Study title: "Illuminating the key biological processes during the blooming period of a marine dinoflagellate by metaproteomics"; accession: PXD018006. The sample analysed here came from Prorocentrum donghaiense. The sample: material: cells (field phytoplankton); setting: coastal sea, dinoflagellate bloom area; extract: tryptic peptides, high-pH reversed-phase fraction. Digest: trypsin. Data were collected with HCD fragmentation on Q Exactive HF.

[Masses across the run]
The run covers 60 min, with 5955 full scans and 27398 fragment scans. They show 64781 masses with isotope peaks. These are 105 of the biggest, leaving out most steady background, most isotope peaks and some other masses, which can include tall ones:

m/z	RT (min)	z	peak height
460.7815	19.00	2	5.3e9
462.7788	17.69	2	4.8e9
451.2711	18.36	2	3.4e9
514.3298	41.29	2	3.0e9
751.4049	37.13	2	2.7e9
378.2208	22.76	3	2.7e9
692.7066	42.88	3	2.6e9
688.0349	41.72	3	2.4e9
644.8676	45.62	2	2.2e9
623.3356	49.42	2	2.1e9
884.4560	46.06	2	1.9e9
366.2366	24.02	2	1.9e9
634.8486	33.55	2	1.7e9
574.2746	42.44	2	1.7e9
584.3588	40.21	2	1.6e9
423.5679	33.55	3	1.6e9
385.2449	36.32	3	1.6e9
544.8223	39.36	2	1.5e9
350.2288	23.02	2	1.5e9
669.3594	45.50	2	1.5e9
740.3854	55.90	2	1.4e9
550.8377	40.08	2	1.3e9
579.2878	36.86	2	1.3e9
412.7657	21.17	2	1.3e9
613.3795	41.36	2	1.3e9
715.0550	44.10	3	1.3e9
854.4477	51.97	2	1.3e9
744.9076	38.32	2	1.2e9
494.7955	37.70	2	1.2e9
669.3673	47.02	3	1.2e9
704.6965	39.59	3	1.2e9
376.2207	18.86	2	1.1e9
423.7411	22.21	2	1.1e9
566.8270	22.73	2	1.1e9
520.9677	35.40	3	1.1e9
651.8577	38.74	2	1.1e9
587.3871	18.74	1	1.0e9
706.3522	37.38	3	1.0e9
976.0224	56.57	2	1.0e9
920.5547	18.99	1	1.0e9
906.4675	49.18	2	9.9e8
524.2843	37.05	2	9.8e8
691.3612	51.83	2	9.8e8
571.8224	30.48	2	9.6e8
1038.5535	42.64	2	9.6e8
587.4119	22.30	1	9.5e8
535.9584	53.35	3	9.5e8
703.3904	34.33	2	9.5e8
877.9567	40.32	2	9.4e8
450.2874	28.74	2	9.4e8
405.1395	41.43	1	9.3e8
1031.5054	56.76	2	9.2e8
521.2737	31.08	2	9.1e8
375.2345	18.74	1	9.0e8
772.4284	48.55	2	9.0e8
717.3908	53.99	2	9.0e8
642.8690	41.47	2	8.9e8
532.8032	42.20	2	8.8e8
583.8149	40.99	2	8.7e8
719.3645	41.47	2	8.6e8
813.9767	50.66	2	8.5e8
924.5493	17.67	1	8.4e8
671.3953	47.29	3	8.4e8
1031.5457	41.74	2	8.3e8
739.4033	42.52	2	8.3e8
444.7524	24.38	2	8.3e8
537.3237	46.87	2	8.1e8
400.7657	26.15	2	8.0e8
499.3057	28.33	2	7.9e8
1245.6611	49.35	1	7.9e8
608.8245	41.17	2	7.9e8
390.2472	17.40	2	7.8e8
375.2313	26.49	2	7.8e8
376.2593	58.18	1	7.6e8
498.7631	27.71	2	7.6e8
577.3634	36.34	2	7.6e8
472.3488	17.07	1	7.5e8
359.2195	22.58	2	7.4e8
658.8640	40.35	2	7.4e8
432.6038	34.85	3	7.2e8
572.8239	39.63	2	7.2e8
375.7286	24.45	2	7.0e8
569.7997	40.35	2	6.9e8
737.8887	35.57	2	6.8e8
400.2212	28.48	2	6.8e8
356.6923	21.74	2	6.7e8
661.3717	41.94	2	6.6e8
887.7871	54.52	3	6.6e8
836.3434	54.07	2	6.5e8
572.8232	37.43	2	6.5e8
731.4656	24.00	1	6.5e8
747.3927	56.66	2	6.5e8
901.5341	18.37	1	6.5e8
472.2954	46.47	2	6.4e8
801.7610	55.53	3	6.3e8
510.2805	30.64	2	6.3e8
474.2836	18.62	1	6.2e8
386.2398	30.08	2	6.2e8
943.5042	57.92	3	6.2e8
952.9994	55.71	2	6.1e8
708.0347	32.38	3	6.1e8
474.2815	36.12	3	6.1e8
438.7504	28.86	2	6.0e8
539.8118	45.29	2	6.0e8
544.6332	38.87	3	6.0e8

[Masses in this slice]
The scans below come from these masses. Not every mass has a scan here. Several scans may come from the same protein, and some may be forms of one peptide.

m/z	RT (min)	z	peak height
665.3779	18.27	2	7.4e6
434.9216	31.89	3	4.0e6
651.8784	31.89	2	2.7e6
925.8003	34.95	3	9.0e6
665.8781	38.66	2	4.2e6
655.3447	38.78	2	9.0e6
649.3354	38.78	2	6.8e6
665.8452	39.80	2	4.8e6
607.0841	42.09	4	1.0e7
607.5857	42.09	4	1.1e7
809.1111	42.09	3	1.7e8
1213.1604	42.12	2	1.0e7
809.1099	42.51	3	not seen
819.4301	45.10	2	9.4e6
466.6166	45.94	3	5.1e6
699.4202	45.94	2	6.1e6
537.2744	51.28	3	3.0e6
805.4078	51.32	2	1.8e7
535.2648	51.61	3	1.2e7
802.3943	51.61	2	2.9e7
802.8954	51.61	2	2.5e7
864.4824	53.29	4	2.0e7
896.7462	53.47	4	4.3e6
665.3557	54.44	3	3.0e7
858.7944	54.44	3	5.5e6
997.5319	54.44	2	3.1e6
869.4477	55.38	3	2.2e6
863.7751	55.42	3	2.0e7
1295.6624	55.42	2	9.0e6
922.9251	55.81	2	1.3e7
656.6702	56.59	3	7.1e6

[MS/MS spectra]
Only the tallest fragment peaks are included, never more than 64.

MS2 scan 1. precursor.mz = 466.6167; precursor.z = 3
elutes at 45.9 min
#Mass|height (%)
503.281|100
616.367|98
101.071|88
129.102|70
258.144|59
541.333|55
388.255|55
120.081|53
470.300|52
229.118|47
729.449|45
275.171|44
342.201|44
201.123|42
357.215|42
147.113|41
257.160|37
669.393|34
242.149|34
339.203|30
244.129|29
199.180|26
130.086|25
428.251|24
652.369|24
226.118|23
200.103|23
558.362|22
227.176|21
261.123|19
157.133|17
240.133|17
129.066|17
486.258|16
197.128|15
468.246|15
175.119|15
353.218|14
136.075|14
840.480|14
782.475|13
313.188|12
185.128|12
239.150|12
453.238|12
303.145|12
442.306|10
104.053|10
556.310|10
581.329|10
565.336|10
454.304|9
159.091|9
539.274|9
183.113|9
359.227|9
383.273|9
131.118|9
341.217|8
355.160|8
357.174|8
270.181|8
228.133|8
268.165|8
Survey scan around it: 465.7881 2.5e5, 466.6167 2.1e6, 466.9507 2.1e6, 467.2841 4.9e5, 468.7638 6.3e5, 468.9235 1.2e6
Rank 1: DKILAQLLDLQK
ID confidence: almost certain, 99%
Other contenders: none
Source protein: Serine protease (PCOR1329_LOCUS3496, A0ABN9PKD1, Prorocentrum cordatum)
Peak assignments:
- y1, 147.113
- y2, 275.171
- y3, 388.255
- y4, 503.281
- y5, 616.367
- y6, 729.449
- b2, 244.129
- b3, 357.215
- b4, 470.300
- b5, 541.333
- b6, 669.393
- b7, 782.475
- y1-H2O, 129.102
- y1-NH3, 130.086
- y2-H2O, 257.160
- y2-NH3, 258.144
- y4-NH3, 486.258
- y7-NH3, 840.480
- b2-H2O, 226.118
- b3-H2O, 339.203
- b6-NH3, 652.369
- internal-LA-CO, 157.133
- internal-LA, 185.128
- internal-IL-CO, 199.180
- internal-AQ, 200.103
- internal-LD-CO, 201.123
- internal-IL, 227.176
- internal-LD, 229.118
- internal-QL, 242.149
- internal-LAQ, 313.188
- internal-LLD, 342.201
- internal-DLQ, 357.174
- Q immonium, 101.071

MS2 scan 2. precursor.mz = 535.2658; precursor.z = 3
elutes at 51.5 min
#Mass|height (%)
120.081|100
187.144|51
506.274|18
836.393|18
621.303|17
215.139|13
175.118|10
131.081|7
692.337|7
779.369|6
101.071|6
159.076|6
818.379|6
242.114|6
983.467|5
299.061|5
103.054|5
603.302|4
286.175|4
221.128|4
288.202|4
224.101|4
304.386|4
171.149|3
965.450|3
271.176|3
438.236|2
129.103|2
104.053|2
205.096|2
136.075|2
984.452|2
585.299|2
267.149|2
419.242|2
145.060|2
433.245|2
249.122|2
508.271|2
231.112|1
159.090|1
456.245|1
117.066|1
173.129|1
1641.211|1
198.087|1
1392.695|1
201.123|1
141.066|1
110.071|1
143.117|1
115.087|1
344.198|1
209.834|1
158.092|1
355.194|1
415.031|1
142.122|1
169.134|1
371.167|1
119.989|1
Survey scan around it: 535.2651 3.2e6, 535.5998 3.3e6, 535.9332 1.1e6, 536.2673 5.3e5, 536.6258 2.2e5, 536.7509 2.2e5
Rank 1: TLASTFFGSADSMIR
ID confidence: almost certain, 99%
Other contenders: none
Source protein: Uncharacterized protein (PCOR1329_LOCUS976, A0ABN9PGR1, Prorocentrum cordatum)
Peak assignments:
- y1, 175.118
- y2, 288.202
- y3, 419.242
- y4, 506.274
- y5, 621.303
- y6, 692.337
- y7, 779.369
- y8, 836.393
- b2, 215.139
- b3, 286.175
- y1-NH3, 158.092
- y2-NH3, 271.176
- y8-H2O, 818.379
- y9-H2O, 965.450
- b4-H2O, 355.194
- b5-H2O, 456.245
- a2, 187.144
- internal-GS-CO, 117.066
- internal-AS-CO, 131.081
- internal-AS-H2O, 141.066
- internal-GS, 145.060
- internal-AS, 159.076
- internal-FG, 205.096
- internal-TF-CO, 221.128
- internal-TF-H2O, 231.112
- internal-TF, 249.122
- M immonium, 104.053
- F immonium, 120.081

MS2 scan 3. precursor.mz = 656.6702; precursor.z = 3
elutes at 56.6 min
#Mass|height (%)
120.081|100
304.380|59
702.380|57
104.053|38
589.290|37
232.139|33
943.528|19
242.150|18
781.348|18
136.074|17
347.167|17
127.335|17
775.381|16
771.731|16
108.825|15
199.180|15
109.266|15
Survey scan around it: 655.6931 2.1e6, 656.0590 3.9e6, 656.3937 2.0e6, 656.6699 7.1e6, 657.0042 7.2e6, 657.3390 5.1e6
Rank 1: none found

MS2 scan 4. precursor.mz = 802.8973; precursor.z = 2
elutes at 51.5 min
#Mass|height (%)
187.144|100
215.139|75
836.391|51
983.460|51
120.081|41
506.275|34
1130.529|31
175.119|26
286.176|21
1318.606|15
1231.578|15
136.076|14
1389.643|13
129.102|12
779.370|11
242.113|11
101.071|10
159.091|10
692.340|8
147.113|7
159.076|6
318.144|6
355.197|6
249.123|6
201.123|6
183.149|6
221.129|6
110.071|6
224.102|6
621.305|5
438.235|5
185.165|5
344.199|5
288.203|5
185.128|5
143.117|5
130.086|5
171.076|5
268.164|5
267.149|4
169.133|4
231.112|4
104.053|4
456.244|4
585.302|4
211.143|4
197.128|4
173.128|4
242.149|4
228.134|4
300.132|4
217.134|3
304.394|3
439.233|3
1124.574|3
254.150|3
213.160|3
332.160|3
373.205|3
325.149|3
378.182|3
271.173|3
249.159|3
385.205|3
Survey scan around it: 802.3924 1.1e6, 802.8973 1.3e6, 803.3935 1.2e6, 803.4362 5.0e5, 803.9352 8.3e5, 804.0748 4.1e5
Rank 1: TLASTFFGSADSMIR selected as M+1
ID confidence: almost certain, 99%
Other contenders: none
Source protein: Uncharacterized protein (PCOR1329_LOCUS976, A0ABN9PGR1, Prorocentrum cordatum)
Peak assignments:
- y1, 175.119
- y2, 288.203
- y4, 506.275
- y5, 621.305
- y6, 692.340
- y7, 779.370
- y8, 836.391
- y9, 983.460
- y10, 1130.529
- y11, 1231.578
- y12, 1318.606
- y13, 1389.643
- b2, 215.139
- b3, 286.176
- b4, 373.205
- y2-NH3, 271.173
- b2-H2O, 197.128
- b3-H2O, 268.164
- b4-H2O, 355.197
- b5-H2O, 456.244
- a2, 187.144
- internal-AS, 159.076
- internal-LA, 185.128
- internal-TF-CO, 221.129
- internal-TF-H2O, 231.112
- internal-TF, 249.123
- internal-SMI, 332.160
- M immonium, 104.053
- F immonium, 120.081

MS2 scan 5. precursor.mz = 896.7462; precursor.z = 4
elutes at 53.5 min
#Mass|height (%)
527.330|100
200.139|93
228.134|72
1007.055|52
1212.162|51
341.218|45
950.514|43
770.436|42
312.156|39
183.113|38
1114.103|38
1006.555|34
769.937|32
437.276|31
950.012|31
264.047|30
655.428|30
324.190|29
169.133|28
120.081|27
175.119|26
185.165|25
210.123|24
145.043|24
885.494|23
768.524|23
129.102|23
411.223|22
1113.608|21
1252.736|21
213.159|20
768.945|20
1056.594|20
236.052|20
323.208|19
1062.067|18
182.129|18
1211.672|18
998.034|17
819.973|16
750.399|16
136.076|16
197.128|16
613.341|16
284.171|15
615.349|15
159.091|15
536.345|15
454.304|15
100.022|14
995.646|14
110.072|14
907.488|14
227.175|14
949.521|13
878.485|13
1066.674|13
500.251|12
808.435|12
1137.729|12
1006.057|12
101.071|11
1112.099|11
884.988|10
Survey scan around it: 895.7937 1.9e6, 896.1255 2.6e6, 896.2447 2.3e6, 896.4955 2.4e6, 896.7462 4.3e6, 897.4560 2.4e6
Rank 1: QVILVIDEVHTLVGAGGSGAEGGGIDAANLLKPALAR selected as M+2
ID confidence: highly likely, 90%
Other contenders: none
Source protein: Uncharacterized protein (PCOR1329_LOCUS976, A0ABN9PGR1, Prorocentrum cordatum)
Peak assignments:
- y1, 175.119
- y5, 527.330
- y6, 655.428
- y9, 995.646
- y10, 1066.674
- y12, 1252.736
- y16++, 768.945
- y22++, 998.034
- y24++, 1062.067
- b2, 228.134
- b3, 341.218
- b4, 454.304
- b2-H2O, 210.123
- b3-H2O, 323.208
- b3-NH3, 324.190
- b4-NH3, 437.276
- b5-NH3, 536.345
- b11-H2O++, 615.349
- b20-H2O++, 950.012
- b20-NH3++, 950.514
- a1, 101.071
- a2, 200.139
- internal-VI-CO, 185.165
- internal-VI, 213.159
- internal-IL, 227.175
- H immonium, 110.072

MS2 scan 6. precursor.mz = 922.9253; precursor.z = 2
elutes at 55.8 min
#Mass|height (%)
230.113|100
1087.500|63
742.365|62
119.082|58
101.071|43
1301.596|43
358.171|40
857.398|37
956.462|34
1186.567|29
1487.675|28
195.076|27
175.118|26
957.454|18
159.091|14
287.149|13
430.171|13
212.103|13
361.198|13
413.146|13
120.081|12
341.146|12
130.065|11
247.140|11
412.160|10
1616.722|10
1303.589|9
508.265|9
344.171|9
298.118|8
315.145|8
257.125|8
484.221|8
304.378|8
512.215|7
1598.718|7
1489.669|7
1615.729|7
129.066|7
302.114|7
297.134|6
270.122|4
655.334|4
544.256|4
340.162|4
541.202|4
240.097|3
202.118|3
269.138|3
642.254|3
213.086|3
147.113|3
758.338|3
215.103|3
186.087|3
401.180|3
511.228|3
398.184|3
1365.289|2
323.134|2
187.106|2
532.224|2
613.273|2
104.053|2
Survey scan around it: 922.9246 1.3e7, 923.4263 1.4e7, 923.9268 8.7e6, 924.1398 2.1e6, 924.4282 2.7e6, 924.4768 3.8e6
Rank 1: TQQWDVMVDSFFWR
ID confidence: almost certain, 99%
Other contenders: none
Source protein: 40S ribosomal protein SA (PCOR1329_LOCUS17109, A0ABN9R2S4, Prorocentrum cordatum)
Peak assignments:
- y1, 175.118
- y2, 361.198
- y3, 508.265
- y4, 655.334
- y5, 742.365
- y6, 857.398
- y7, 956.462
- y8, 1087.500
- y9, 1186.567
- y10, 1301.596
- y11, 1487.675
- y12, 1615.729
- b2, 230.113
- b3, 358.171
- b4, 544.256
- b6, 758.338
- y2-NH3, 344.171
- y12-NH3, 1598.718
- b2-H2O, 212.103
- b2-NH3, 213.086
- b3-H2O, 340.162
- b3-NH3, 341.146
- b5-NH3, 642.254
- a2, 202.118
- internal-DV-CO, 187.106
- internal-DV, 215.103
- internal-QQ, 257.125
- internal-QW-CO, 287.149
- internal-WD, 302.114
- internal-QW, 315.145
- internal-WDV, 401.180
- internal-QWD, 430.171
- internal-WDVM, 532.224
- Q immonium, 101.071
- M immonium, 104.053
- F immonium, 120.081
- W immonium, 159.091
- y12 isotope, 1616.722

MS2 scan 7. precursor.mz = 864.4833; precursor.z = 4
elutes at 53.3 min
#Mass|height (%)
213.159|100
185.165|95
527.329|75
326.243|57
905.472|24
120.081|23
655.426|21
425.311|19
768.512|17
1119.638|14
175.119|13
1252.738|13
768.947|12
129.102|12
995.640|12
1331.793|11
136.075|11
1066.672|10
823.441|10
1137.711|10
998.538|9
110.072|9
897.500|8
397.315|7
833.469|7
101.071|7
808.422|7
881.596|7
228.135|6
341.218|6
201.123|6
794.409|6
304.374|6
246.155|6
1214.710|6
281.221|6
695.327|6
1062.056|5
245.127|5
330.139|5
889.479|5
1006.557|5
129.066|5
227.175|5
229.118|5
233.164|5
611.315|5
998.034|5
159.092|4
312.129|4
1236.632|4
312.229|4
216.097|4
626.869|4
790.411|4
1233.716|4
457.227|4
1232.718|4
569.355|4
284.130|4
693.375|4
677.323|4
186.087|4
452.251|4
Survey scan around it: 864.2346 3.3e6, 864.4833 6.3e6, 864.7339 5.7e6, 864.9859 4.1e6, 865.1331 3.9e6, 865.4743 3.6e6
Rank 1: VILVIDEVHTLVGAGGSGAEGGGIDAANLLKPALAR selected as M+1
ID confidence: almost certain, 99%
Other contenders: none
Source protein: Uncharacterized protein (PCOR1329_LOCUS976, A0ABN9PGR1, Prorocentrum cordatum)
Peak assignments:
- y1, 175.119
- y2, 246.155
- y5, 527.329
- y6, 655.426
- y7, 768.512
- y8, 881.596
- y9, 995.640
- y10, 1066.672
- y11, 1137.711
- y11++, 569.355
- y12, 1252.738
- y12++, 626.869
- y16++, 768.947
- y17++, 833.469
- y19++, 897.500
- y22++, 998.034
- y24++, 1062.056
- b2, 213.159
- b3, 326.243
- b4, 425.311
- b10, 1119.638
- b11, 1232.718
- b12, 1331.793
- b11-H2O, 1214.710
- a2, 185.165
- a4, 397.315
- internal-GA-CO, 101.071
- internal-GA, 129.066
- internal-AN, 186.087
- internal-ID-CO, 201.123
- internal-SGA, 216.097
- internal-IL, 227.175
- internal-NL, 228.135
- internal-ID, 229.118
- internal-NLL, 341.218
- internal-VIDE, 457.227
- H immonium, 110.072
- y22++ isotope, 998.538
- b11 isotope, 1233.716

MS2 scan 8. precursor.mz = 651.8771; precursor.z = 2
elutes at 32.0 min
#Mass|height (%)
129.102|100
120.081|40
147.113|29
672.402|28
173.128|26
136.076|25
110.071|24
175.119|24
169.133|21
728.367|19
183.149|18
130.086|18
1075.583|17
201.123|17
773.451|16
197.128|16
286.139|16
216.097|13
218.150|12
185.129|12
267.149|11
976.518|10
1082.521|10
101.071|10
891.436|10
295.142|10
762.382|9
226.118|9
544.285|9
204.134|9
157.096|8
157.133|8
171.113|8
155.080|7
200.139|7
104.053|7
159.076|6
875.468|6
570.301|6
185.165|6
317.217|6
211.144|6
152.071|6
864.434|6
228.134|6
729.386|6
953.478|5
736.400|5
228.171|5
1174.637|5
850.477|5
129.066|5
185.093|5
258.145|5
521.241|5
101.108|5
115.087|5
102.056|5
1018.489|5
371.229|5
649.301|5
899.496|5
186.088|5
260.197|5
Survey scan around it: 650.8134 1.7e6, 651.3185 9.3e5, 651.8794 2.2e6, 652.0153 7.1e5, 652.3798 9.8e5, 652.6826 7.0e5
Rank 1: TVDGIHIIHLGK
ID confidence: highly likely, 90%
Other contenders: none
Source protein: 40S ribosomal protein SA (PCOR1329_LOCUS17109, A0ABN9R2S4, Prorocentrum cordatum)
Peak assignments:
- y1, 147.113
- y2, 204.134
- y3, 317.217
- b2, 201.123
- b7, 736.400
- y1-H2O, 129.102
- y1-NH3, 130.086
- a2, 173.128
- K immonium, 101.108
- H immonium, 110.071

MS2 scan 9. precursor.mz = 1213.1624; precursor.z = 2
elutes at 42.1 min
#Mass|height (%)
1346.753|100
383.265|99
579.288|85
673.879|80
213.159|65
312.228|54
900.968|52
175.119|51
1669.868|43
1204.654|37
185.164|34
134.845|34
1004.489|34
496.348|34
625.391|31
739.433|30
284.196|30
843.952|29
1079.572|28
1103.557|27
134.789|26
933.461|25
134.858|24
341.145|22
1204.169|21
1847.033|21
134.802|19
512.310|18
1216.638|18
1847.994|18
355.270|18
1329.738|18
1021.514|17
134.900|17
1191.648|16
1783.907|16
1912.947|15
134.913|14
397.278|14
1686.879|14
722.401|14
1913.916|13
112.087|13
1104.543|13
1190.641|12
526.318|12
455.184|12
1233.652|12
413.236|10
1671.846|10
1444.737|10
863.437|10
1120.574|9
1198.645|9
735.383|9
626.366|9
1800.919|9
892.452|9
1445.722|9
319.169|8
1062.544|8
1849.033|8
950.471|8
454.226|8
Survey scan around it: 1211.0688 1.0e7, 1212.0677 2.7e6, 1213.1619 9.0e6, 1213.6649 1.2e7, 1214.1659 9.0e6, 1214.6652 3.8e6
Rank 1: VIVAIENPQDIIVASQRPYGSR
ID confidence: almost certain, 99%
Other contenders: none
Source protein: 40S ribosomal protein SA (PCOR1329_LOCUS17109, A0ABN9R2S4, Prorocentrum cordatum)
Peak assignments:
- y1, 175.119
- y3, 319.169
- y5, 579.288
- y6, 735.383
- y7, 863.437
- y8, 950.471
- y9, 1021.514
- y10, 1120.574
- y11, 1233.652
- y12, 1346.753
- y12++, 673.879
- y15, 1686.879
- y15++, 843.952
- y16, 1800.919
- y16++, 900.968
- b2, 213.159
- b3, 312.228
- b4, 383.265
- b5, 496.348
- b6, 625.391
- b7, 739.433
- b10, 1079.572
- b17, 1847.033
- y8-NH3, 933.461
- y9-NH3, 1004.489
- y10-NH3, 1103.557
- y11-NH3, 1216.638
- y12-NH3, 1329.738
- y13-NH3, 1444.737
- y15-NH3, 1669.868
- y16-NH3, 1783.907
- y16-NH3++, 892.452
- y17-NH3, 1912.947
- b7-NH3, 722.401
- b10-NH3, 1062.544
- a2, 185.164
- a4, 355.270
- precursor-H2O++, 1204.169
- precursor-NH3++, 1204.654
- internal-IVA, 284.196
- internal-ENP, 341.145
- internal-IVAI, 397.278
- internal-VAIE, 413.236
- internal-IENP, 454.226
- internal-NPQD, 455.184
- R-NH3 immonium, 112.087

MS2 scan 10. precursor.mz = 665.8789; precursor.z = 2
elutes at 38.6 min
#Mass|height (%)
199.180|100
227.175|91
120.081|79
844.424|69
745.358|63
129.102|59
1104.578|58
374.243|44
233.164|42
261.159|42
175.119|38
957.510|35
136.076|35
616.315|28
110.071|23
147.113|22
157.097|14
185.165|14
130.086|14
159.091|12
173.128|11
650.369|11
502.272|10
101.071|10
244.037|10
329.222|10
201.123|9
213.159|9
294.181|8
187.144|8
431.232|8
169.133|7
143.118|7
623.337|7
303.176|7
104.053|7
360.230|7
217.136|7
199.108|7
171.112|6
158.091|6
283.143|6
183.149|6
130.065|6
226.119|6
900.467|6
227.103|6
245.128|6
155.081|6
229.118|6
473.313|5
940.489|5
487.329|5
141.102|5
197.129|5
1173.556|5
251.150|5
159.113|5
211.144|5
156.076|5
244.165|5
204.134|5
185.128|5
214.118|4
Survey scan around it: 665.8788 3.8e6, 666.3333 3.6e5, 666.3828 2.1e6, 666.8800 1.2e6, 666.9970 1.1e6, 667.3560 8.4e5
Rank 1: IIFLVENAQQR
ID confidence: almost certain, 99%
Other contenders: none
Source protein: PDZ domain-containing protein (PCOR1329_LOCUS81670, A0ABN9Y1E6, Prorocentrum cordatum)
Peak assignments:
- y1, 175.119
- y2, 303.176
- y3, 431.232
- y4, 502.272
- y5, 616.315
- y6, 745.358
- y7, 844.424
- y8, 957.510
- y9, 1104.578
- b2, 227.175
- b3, 374.243
- b4, 487.329
- y1-NH3, 158.091
- y8-NH3, 940.489
- a2, 199.180
- internal-LV-CO, 185.165
- internal-VE-CO, 201.123
- internal-LV, 213.159
- internal-VE, 229.118
- internal-IF-CO, 233.164
- internal-IF, 261.159
- internal-FLV, 360.230
- internal-IFLV, 473.313
- Q immonium, 101.071
- F immonium, 120.081

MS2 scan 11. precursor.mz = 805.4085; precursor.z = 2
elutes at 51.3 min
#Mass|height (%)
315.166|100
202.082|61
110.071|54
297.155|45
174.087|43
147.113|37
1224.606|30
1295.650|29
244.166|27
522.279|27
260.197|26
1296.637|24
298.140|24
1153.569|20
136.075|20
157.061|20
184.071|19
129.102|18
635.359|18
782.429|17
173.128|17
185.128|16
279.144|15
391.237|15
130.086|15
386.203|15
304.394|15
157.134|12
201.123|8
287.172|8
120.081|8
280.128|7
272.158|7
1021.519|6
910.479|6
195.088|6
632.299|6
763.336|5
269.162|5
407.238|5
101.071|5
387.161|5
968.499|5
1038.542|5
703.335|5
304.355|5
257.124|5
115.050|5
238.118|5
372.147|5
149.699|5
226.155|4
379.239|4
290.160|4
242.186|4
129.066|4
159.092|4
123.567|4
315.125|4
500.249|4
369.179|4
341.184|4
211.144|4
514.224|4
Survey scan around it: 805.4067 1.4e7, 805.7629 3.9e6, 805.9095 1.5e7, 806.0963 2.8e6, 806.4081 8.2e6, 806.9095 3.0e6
Rank 1: NSLAADQQFLMMLK
ID confidence: almost certain, 99%
Other contenders: none
Source protein: Uncharacterized protein (PCOR1329_LOCUS69053, A0ABN9WSE5, Prorocentrum cordatum)
Peak assignments:
- y1, 147.113
- y2, 260.197
- y3, 391.237
- y4, 522.279
- y5, 635.359
- y6, 782.429
- y7, 910.479
- y8, 1038.542
- y9, 1153.569
- y10, 1224.606
- y11, 1295.650
- b2, 202.082
- b3, 315.166
- b4, 386.203
- y1-H2O, 129.102
- y1-NH3, 130.086
- y2-H2O, 242.186
- y8-NH3, 1021.519
- b2-H2O, 184.071
- b3-H2O, 297.155
- b3-NH3, 298.140
- b4-NH3, 369.179
- a2, 174.087
- a3, 287.172
- internal-LA-CO, 157.134
- internal-SL-CO, 173.128
- internal-LA, 185.128
- internal-SL, 201.123
- internal-QQ, 257.124
- internal-SLA, 272.158
- Q immonium, 101.071
- F immonium, 120.081

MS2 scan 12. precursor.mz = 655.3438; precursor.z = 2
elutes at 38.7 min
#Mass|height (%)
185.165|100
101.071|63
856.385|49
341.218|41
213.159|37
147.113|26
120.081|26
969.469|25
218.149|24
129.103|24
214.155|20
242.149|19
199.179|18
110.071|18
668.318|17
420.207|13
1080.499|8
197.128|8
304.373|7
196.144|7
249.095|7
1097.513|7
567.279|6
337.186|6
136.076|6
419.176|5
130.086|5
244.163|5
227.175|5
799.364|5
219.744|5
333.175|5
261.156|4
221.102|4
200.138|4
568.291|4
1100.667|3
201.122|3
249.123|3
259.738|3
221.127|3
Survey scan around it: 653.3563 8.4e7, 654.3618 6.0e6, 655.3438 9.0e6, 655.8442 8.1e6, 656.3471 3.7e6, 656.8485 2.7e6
Rank 1: VIQIGMTFSDAK
ID confidence: almost certain, 99%
Other contenders: none
Source protein: Uncharacterized protein (PCOR1329_LOCUS81856, A0ABN9Y6B2, Prorocentrum cordatum)
Peak assignments:
- y1, 147.113
- y2, 218.149
- y3, 333.175
- y4, 420.207
- y5, 567.279
- y6, 668.318
- y7, 799.364
- y8, 856.385
- y9, 969.469
- b2, 213.159
- b3, 341.218
- y1-H2O, 129.103
- y1-NH3, 130.086
- y2-H2O, 200.138
- y2-NH3, 201.122
- y10-NH3, 1080.499
- a2, 185.165
- internal-IQ-CO, 214.155
- internal-TF-CO, 221.127
- internal-IQ, 242.149
- internal-TF, 249.123
- Q immonium, 101.071
- F immonium, 120.081

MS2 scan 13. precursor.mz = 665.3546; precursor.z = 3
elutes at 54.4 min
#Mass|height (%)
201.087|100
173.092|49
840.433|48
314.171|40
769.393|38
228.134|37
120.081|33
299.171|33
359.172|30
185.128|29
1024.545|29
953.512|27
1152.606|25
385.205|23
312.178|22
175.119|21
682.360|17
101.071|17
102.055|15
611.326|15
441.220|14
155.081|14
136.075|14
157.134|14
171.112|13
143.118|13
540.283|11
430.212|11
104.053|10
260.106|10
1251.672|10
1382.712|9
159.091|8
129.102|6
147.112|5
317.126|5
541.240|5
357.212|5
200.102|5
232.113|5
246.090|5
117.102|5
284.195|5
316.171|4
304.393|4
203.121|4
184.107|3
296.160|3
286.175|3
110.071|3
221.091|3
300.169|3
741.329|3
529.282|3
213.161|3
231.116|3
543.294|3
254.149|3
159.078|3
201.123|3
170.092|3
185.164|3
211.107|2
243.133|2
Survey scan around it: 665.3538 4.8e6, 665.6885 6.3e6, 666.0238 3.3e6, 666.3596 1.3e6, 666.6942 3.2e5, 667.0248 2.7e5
Rank 1: AEIAVQMVQALASAAVEHR
ID confidence: almost certain, 99%
Other contenders: none
Source protein: Uncharacterized protein (PCOR1329_LOCUS68758, A0ABN9WMF6, Prorocentrum cordatum)
Peak assignments:
- y1, 175.119
- y2, 312.178
- y3, 441.220
- y4, 540.283
- y5, 611.326
- y6, 682.360
- y7, 769.393
- y8, 840.433
- y9, 953.512
- y10, 1024.545
- y11, 1152.606
- y12, 1251.672
- y13, 1382.712
- b2, 201.087
- b3, 314.171
- b4, 385.205
- b3-H2O, 296.160
- a2, 173.092
- a3, 286.175
- a4, 357.212
- internal-AV-CO, 143.118
- internal-IA-CO, 157.134
- internal-AS, 159.078
- internal-AV, 171.112
- internal-IA, 185.128
- internal-QA, 200.102
- internal-MV-CO, 203.121
- internal-VQ, 228.134
- internal-MV, 231.116
- internal-EI, 243.133
- internal-QM, 260.106
- internal-IAV, 284.195
- internal-AVQ, 299.171
- internal-VQM, 359.172
- internal-AVQM, 430.212
- Q immonium, 101.071
- E immonium, 102.055
- M immonium, 104.053
- H immonium, 110.071

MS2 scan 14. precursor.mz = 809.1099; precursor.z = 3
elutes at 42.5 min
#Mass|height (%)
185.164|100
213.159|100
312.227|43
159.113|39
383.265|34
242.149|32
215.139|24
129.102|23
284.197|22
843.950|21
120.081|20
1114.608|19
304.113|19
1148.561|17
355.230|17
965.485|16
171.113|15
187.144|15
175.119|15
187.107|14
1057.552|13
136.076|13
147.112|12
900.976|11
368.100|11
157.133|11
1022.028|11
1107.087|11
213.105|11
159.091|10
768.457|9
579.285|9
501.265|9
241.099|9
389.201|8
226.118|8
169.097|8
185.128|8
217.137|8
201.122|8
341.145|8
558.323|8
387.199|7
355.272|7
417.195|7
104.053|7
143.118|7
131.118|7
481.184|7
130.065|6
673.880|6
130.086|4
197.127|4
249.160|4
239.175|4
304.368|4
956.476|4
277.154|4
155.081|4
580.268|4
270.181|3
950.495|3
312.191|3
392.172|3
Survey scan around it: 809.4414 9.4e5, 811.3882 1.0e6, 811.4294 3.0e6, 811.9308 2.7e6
The same neutral mass as scan 9, at another charge and at about the same time. Shared peaks include that scan's b2, b3, b4, y1, y5, y12++, y15++ and y16++.
Rank 1: VIVAIENPQDIIVASQRPYGSR
ID confidence: highly likely, 90%
Other contenders: none
Source protein: 40S ribosomal protein SA (PCOR1329_LOCUS17109, A0ABN9R2S4, Prorocentrum cordatum)
Peak assignments:
- y1, 175.119
- y5, 579.285
- y12++, 673.880
- y15++, 843.950
- y16++, 900.976
- y17++, 965.485
- y18++, 1022.028
- y19++, 1057.552
- y20++, 1107.087
- b2, 213.159
- b3, 312.227
- b4, 383.265
- a2, 185.164
- a4, 355.272
- internal-VA-CO, 143.118
- internal-AI-CO, 157.133
- internal-VA, 171.113
- internal-AI, 185.128
- internal-PQ, 226.118
- internal-IVA, 284.197
- internal-ENP, 341.145
- Y immonium, 136.076

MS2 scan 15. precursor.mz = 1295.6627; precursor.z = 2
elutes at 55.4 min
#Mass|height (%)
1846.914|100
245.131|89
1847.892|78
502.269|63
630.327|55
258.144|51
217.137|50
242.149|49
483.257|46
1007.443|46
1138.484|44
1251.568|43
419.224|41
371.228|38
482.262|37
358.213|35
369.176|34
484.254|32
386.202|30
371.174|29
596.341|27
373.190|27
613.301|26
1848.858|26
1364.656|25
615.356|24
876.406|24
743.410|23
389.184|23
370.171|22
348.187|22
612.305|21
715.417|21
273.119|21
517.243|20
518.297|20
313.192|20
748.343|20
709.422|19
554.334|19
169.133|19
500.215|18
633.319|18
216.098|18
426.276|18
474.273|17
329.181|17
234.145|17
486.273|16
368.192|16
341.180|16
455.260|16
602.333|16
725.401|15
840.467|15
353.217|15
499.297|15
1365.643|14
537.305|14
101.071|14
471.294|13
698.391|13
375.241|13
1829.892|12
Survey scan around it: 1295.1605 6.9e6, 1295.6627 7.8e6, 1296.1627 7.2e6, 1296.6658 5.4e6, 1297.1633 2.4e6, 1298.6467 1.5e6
Rank 1: LMLQSGIPASNIILMMQDDVANSK selected as M+1
ID confidence: highly likely, 95%
Other contenders: none
Source protein: Legumain (PCOR1329_LOCUS28974, A0ABN9SG09, Prorocentrum cordatum)
Peak assignments:
- y2, 234.145
- y3, 348.187
- y4, 419.224
- y5, 518.297
- y6, 633.319
- y7, 748.343
- y8, 876.406
- y9, 1007.443
- y10, 1138.484
- y11, 1251.568
- y12, 1364.656
- y17, 1846.914
- b2, 245.131
- b3, 358.213
- b4, 486.273
- b6, 630.327
- b7, 743.410
- b8, 840.467
- b6-NH3, 613.301
- b7-H2O, 725.401
- a2, 217.137
- a6, 602.333
- a7, 715.417
- internal-QS, 216.098
- internal-LQ, 242.149
- internal-SGI, 258.144
- internal-QSG, 273.119
- internal-LQS, 329.181
- internal-PASN, 370.171
- internal-MLQ, 373.190
- internal-LQSG, 386.202
- internal-PASNI, 483.257
- internal-PASNII, 596.341
- Q immonium, 101.071

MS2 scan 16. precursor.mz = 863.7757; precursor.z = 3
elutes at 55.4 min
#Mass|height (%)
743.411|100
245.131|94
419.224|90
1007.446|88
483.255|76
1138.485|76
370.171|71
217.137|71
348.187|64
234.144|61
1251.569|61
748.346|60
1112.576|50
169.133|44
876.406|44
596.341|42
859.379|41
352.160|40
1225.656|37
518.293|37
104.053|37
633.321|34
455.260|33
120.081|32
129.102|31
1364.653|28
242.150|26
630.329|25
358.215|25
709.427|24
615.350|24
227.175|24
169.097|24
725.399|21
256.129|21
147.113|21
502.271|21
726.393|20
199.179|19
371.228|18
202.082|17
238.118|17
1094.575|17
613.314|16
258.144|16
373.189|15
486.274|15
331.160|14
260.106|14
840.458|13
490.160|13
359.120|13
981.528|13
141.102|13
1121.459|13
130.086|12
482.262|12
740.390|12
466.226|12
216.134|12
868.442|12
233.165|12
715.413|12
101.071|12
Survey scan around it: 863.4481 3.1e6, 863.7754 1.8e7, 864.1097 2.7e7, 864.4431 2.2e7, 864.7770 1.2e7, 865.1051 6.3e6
Rank 1: LMLQSGIPASNIILMMQDDVANSK
ID confidence: almost certain, 99%
Other contenders: none
Source protein: Legumain (PCOR1329_LOCUS28974, A0ABN9SG09, Prorocentrum cordatum)
Peak assignments:
- y1, 147.113
- y2, 234.144
- y3, 348.187
- y4, 419.224
- y5, 518.293
- y6, 633.321
- y7, 748.346
- y8, 876.406
- y9, 1007.446
- y10, 1138.485
- y11, 1251.569
- y12, 1364.653
- b2, 245.131
- b3, 358.215
- b4, 486.274
- b6, 630.329
- b7, 743.411
- b8, 840.458
- b11, 1112.576
- b12, 1225.656
- y1-H2O, 129.102
- y1-NH3, 130.086
- y2-H2O, 216.134
- y3-NH3, 331.160
- y8-NH3, 859.379
- y10-NH3, 1121.459
- b7-H2O, 725.399
- b11-H2O, 1094.575
- a2, 217.137
- a7, 715.413
- internal-PA-CO, 141.102
- internal-PA, 169.097
- internal-II-CO, 199.179
- internal-SN, 202.082
- internal-II, 227.175
- internal-PAS-H2O, 238.118
- internal-LQ, 242.150
- internal-PAS, 256.129
- internal-SGI, 258.144
- internal-MQ, 260.106
- internal-QDD, 359.120
- internal-PASN, 370.171
- internal-MLQ, 373.189
- internal-PASNI, 483.255
- internal-MQDD, 490.160
- internal-PASNII, 596.341
- Q immonium, 101.071
- M immonium, 104.053

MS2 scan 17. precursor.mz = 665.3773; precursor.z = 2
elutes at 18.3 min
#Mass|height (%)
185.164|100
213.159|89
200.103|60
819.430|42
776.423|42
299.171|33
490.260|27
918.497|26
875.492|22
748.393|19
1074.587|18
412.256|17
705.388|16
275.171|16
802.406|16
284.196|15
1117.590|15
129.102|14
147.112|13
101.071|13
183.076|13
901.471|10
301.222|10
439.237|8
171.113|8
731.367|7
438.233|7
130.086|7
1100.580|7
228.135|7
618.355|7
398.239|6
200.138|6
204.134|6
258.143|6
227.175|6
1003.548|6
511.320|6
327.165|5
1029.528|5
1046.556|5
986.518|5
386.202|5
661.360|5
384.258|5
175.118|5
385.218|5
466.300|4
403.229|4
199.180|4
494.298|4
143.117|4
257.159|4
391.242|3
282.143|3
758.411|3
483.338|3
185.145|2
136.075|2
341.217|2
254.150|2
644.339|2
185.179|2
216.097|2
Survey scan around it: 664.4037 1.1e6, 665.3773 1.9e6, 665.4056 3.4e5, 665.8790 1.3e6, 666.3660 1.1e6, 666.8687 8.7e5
Rank 1: LVAQVASK(+43.01)SQQK
ID confidence: highly likely, 90%
Other contenders: none
Source protein: Proteasome alpha-type subunits domain-containing protein (PCOR1329_LOCUS15142, A0ABN9QXK8, Prorocentrum cordatum)
Peak assignments:
- y1, 147.112
- y2, 275.171
- y3, 403.229
- y4, 490.260
- y5, 661.360
- y6, 748.393
- y7, 819.430
- y8, 918.497
- y9, 1046.556
- y10, 1117.590
- b2, 213.159
- b3, 284.196
- b4, 412.256
- b5, 511.320
- y1-H2O, 129.102
- y1-NH3, 130.086
- y2-H2O, 257.159
- y2-NH3, 258.143
- y3-H2O, 385.218
- y3-NH3, 386.202
- y5-NH3, 644.339
- y6-NH3, 731.367
- y7-NH3, 802.406
- y8-NH3, 901.471
- y9-NH3, 1029.528
- b5-NH3, 494.298
- a2, 185.164
- a4, 384.258
- internal-VA-CO, 143.117
- internal-VA, 171.113
- internal-AQ, 200.103
- internal-QV-CO, 200.138
- internal-SQ, 216.097
- internal-QV, 228.135
- internal-VAQ, 299.171
- internal-VAQV, 398.239
- Q immonium, 101.071

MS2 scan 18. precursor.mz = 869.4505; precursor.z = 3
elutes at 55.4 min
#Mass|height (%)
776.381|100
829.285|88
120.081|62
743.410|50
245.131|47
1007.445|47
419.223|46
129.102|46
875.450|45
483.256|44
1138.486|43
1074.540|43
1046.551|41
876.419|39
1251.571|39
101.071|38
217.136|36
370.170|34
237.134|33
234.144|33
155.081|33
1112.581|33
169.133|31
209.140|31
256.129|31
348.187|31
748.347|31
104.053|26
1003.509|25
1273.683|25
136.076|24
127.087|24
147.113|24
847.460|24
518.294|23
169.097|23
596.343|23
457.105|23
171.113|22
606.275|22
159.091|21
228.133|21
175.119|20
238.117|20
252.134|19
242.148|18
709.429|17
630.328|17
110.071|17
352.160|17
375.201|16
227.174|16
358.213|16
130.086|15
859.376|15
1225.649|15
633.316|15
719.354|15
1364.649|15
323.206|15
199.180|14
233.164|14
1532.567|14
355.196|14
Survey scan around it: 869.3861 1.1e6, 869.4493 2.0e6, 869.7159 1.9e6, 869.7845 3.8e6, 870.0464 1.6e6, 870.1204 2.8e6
Rank 1: LMLQSGIP(+15.99)ASNIILMMQDDVANSK selected as M+1
ID confidence: highly likely, 90%
Other contenders: none
Source protein: Legumain (PCOR1329_LOCUS28974, A0ABN9SG09, Prorocentrum cordatum)
Peak assignments:
- y1, 147.113
- y2, 234.144
- y3, 348.187
- y4, 419.223
- y5, 518.294
- y6, 633.316
- y7, 748.347
- y9, 1007.445
- y10, 1138.486
- y11, 1251.571
- y12, 1364.649
- b2, 245.131
- b3, 358.213
- b6, 630.328
- b7, 743.410
- y1-H2O, 129.102
- y1-NH3, 130.086
- y8-NH3, 859.376
- a2, 217.136
- internal-GIP(+15.99)A, 355.196
- Q immonium, 101.071
- M immonium, 104.053

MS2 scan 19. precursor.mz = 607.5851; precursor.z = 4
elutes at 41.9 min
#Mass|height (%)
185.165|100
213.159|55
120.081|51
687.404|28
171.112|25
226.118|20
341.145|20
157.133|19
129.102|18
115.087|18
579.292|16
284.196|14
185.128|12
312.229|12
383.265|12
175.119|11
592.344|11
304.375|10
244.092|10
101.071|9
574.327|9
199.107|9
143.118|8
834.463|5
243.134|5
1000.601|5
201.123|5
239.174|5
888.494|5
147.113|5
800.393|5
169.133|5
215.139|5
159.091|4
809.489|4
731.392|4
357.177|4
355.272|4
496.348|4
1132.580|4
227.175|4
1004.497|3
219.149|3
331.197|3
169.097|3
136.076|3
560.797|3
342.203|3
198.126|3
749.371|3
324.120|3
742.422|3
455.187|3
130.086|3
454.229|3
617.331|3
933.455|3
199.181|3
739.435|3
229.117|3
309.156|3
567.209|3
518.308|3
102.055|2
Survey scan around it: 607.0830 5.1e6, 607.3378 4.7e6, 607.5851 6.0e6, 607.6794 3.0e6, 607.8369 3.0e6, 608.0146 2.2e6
Rank 1: VIVAIENPQDIIVASQRPYGSR selected as M+2
ID confidence: highly likely, 85%
Other contenders: something else [less likely, 15%]
Source protein: 40S ribosomal protein SA (PCOR1329_LOCUS17109, A0ABN9R2S4, Prorocentrum cordatum)
Peak assignments:
- y1, 175.119
- y5, 579.292
- y10++, 560.797
- y11++, 617.331
- y13++, 731.392
- b2, 213.159
- b3, 312.229
- b4, 383.265
- b5, 496.348
- b7, 739.435
- y8-NH3, 933.455
- y9-NH3, 1004.497
- a2, 185.165
- a4, 355.272
- internal-IVA, 284.196
- internal-ENP, 341.145
- internal-DII, 342.203
- internal-IEN, 357.177
- internal-IENP, 454.229
- internal-NPQD, 455.187
- Q immonium, 101.071
- E immonium, 102.055
- Y immonium, 136.076

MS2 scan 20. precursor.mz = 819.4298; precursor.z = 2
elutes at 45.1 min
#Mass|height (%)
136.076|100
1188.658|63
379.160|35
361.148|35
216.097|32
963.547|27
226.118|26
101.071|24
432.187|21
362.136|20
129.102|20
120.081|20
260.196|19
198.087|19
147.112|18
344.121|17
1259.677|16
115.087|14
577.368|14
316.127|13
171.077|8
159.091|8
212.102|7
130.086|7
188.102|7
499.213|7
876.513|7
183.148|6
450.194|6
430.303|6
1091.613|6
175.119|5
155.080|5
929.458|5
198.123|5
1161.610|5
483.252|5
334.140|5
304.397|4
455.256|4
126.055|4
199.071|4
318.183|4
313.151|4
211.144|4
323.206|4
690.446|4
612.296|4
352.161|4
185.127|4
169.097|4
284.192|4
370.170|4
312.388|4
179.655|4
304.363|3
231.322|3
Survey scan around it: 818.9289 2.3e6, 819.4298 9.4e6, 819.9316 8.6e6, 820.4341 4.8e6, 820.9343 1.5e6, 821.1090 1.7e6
Rank 1: QSYAPQSGEIFGILK
ID confidence: almost certain, 99%
Other contenders: none
Source protein: Uncharacterized protein (PCOR1329_LOCUS69053, A0ABN9WSE5, Prorocentrum cordatum)
Peak assignments:
- y1, 147.112
- y2, 260.196
- y4, 430.303
- y5, 577.368
- y6, 690.446
- y8, 876.513
- y9, 963.547
- y10, 1091.613
- y11, 1188.658
- b2, 216.097
- b3, 379.160
- b4, 450.194
- y1-H2O, 129.102
- y1-NH3, 130.086
- b2-H2O, 198.087
- b2-NH3, 199.071
- b3-H2O, 361.148
- b3-NH3, 362.136
- b4-H2O, 432.187
- a1, 101.071
- a2, 188.102
- internal-AP, 169.097
- internal-PQ-CO, 198.123
- internal-PQ, 226.118
- internal-PQS, 313.151
- internal-PQSG, 370.170
- internal-PQSGE, 499.213
- internal-PQSGEI, 612.296
- F immonium, 120.081
- Y immonium, 136.076

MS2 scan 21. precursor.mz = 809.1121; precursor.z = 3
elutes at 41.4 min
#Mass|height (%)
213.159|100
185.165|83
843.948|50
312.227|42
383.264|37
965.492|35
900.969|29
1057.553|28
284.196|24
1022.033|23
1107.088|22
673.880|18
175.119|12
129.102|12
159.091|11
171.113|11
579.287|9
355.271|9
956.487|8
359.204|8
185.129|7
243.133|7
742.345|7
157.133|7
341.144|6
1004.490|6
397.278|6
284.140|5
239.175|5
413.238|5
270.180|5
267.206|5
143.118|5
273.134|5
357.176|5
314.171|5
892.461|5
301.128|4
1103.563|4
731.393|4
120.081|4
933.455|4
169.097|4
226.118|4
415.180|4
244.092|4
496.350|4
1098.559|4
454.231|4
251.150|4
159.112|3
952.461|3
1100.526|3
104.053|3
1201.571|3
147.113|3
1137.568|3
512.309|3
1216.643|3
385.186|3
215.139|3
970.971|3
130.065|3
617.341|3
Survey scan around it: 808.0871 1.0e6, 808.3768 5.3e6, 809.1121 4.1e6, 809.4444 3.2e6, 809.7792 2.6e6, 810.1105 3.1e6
The same neutral mass as scan 9, at another charge. The peaks in common include scan 9's b3, b4, b5, y1, y5, y12++, y15++ and y16++.
Rank 1: VIVAIENPQDIIVASQRPYGSR
ID confidence: almost certain, 99%
Other contenders: none
Source protein: 40S ribosomal protein SA (PCOR1329_LOCUS17109, A0ABN9R2S4, Prorocentrum cordatum)
Peak assignments:
- y1, 175.119
- y5, 579.287
- y11++, 617.341
- y12++, 673.880
- y13++, 731.393
- y15++, 843.948
- y16++, 900.969
- y17++, 965.492
- y18++, 1022.033
- y19++, 1057.553
- y20++, 1107.088
- b2, 213.159
- b3, 312.227
- b4, 383.264
- b5, 496.350
- y8-NH3, 933.455
- y9-NH3, 1004.490
- y10-NH3, 1103.563
- y11-NH3, 1216.643
- y16-NH3++, 892.461
- y17-H2O++, 956.487
- a2, 185.165
- a4, 355.271
- internal-VA-CO, 143.118
- internal-AI-CO, 157.133
- internal-VA, 171.113
- internal-AI, 185.129
- internal-IE-CO, 215.139
- internal-PQ, 226.118
- internal-IE, 243.133
- internal-EN, 244.092
- internal-IVA, 284.196
- internal-AIE, 314.171
- internal-ENP, 341.144
- internal-IEN, 357.176
- internal-IVAI, 397.278
- internal-VAIE, 413.238
- internal-IENP, 454.231

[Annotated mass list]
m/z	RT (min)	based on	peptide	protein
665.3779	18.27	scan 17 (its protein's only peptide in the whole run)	LVAQVASK(+43.01)SQQK	Proteasome alpha-type subunits domain-containing protein (A0ABN9QXK8) (rests on one peptide)
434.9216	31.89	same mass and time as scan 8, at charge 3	TVDGIHIIHLGK	40S ribosomal protein SA (A0ABN9R2S4)
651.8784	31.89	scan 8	TVDGIHIIHLGK	40S ribosomal protein SA (A0ABN9R2S4)
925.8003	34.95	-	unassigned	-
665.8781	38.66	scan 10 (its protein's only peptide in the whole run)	IIFLVENAQQR	PDZ domain-containing protein (A0ABN9Y1E6) (rests on one peptide)
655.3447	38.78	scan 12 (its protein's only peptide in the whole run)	VIQIGMTFSDAK	Uncharacterized protein (A0ABN9Y6B2) (rests on one peptide)
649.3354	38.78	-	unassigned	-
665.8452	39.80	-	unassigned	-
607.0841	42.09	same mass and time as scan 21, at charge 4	VIVAIENPQDIIVASQRPYGSR	40S ribosomal protein SA (A0ABN9R2S4)
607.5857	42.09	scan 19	VIVAIENPQDIIVASQRPYGSR selected as M+2	40S ribosomal protein SA (A0ABN9R2S4)
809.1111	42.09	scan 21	VIVAIENPQDIIVASQRPYGSR	40S ribosomal protein SA (A0ABN9R2S4)
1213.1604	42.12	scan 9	VIVAIENPQDIIVASQRPYGSR	40S ribosomal protein SA (A0ABN9R2S4)
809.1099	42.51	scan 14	VIVAIENPQDIIVASQRPYGSR	40S ribosomal protein SA (A0ABN9R2S4)
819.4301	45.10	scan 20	QSYAPQSGEIFGILK	Uncharacterized protein (A0ABN9WSE5)
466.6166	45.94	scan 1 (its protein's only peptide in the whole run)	DKILAQLLDLQK	Serine protease (A0ABN9PKD1) (rests on one peptide)
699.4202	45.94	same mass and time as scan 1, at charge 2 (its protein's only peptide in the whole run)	DKILAQLLDLQK	Serine protease (A0ABN9PKD1) (rests on one peptide)
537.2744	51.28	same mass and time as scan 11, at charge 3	NSLAADQQFLMMLK	Uncharacterized protein (A0ABN9WSE5)
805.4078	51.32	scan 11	NSLAADQQFLMMLK	Uncharacterized protein (A0ABN9WSE5)
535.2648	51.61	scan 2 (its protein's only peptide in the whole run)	TLASTFFGSADSMIR	Uncharacterized protein (A0ABN9PGR1) (rests on one peptide)
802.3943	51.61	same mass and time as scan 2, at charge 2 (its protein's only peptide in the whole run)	TLASTFFGSADSMIR	Uncharacterized protein (A0ABN9PGR1) (rests on one peptide)
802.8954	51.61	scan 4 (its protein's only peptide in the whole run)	TLASTFFGSADSMIR selected as M+1	Uncharacterized protein (A0ABN9PGR1) (rests on one peptide)
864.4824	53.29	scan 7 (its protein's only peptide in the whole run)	VILVIDEVHTLVGAGGSGAEGGGIDAANLLKPALAR selected as M+1	Uncharacterized protein (A0ABN9PGR1) (rests on one peptide)
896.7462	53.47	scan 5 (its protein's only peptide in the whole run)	QVILVIDEVHTLVGAGGSGAEGGGIDAANLLKPALAR selected as M+2	Uncharacterized protein (A0ABN9PGR1) (rests on one peptide)
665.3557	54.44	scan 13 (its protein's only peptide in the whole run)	AEIAVQMVQALASAAVEHR	Uncharacterized protein (A0ABN9WMF6) (rests on one peptide)
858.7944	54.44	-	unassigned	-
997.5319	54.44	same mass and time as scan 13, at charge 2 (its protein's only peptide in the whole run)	AEIAVQMVQALASAAVEHR	Uncharacterized protein (A0ABN9WMF6) (rests on one peptide)
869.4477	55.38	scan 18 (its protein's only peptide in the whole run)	LMLQSGIP(+15.99)ASNIILMMQDDVANSK selected as M+1	Legumain (A0ABN9SG09) (rests on one peptide)
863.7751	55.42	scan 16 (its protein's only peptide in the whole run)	LMLQSGIPASNIILMMQDDVANSK	Legumain (A0ABN9SG09) (rests on one peptide)
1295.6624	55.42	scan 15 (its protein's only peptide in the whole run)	LMLQSGIPASNIILMMQDDVANSK selected as M+1	Legumain (A0ABN9SG09) (rests on one peptide)
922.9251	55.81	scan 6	TQQWDVMVDSFFWR	40S ribosomal protein SA (A0ABN9R2S4)
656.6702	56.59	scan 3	unassigned	-

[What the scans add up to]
- Scans 2, 4, 5 and 7: 3 peptides of Uncharacterized protein (PCOR1329_LOCUS976, A0ABN9PGR1, Prorocentrum cordatum). These scans cover residues 299-335 and 637-651 of its 1178 residues.
- Scans 6, 8, 9, 14, 19 and 21: 3 peptides of 40S ribosomal protein SA (PCOR1329_LOCUS17109, A0ABN9R2S4, Prorocentrum cordatum). These scans cover residues 535-546, 557-578 and 685-698 of its 766 residues.
- Scans 11 and 20: 2 peptides of Uncharacterized protein (PCOR1329_LOCUS69053, A0ABN9WSE5, Prorocentrum cordatum). These scans cover residues 465-479 and 547-560 of its 568 residues.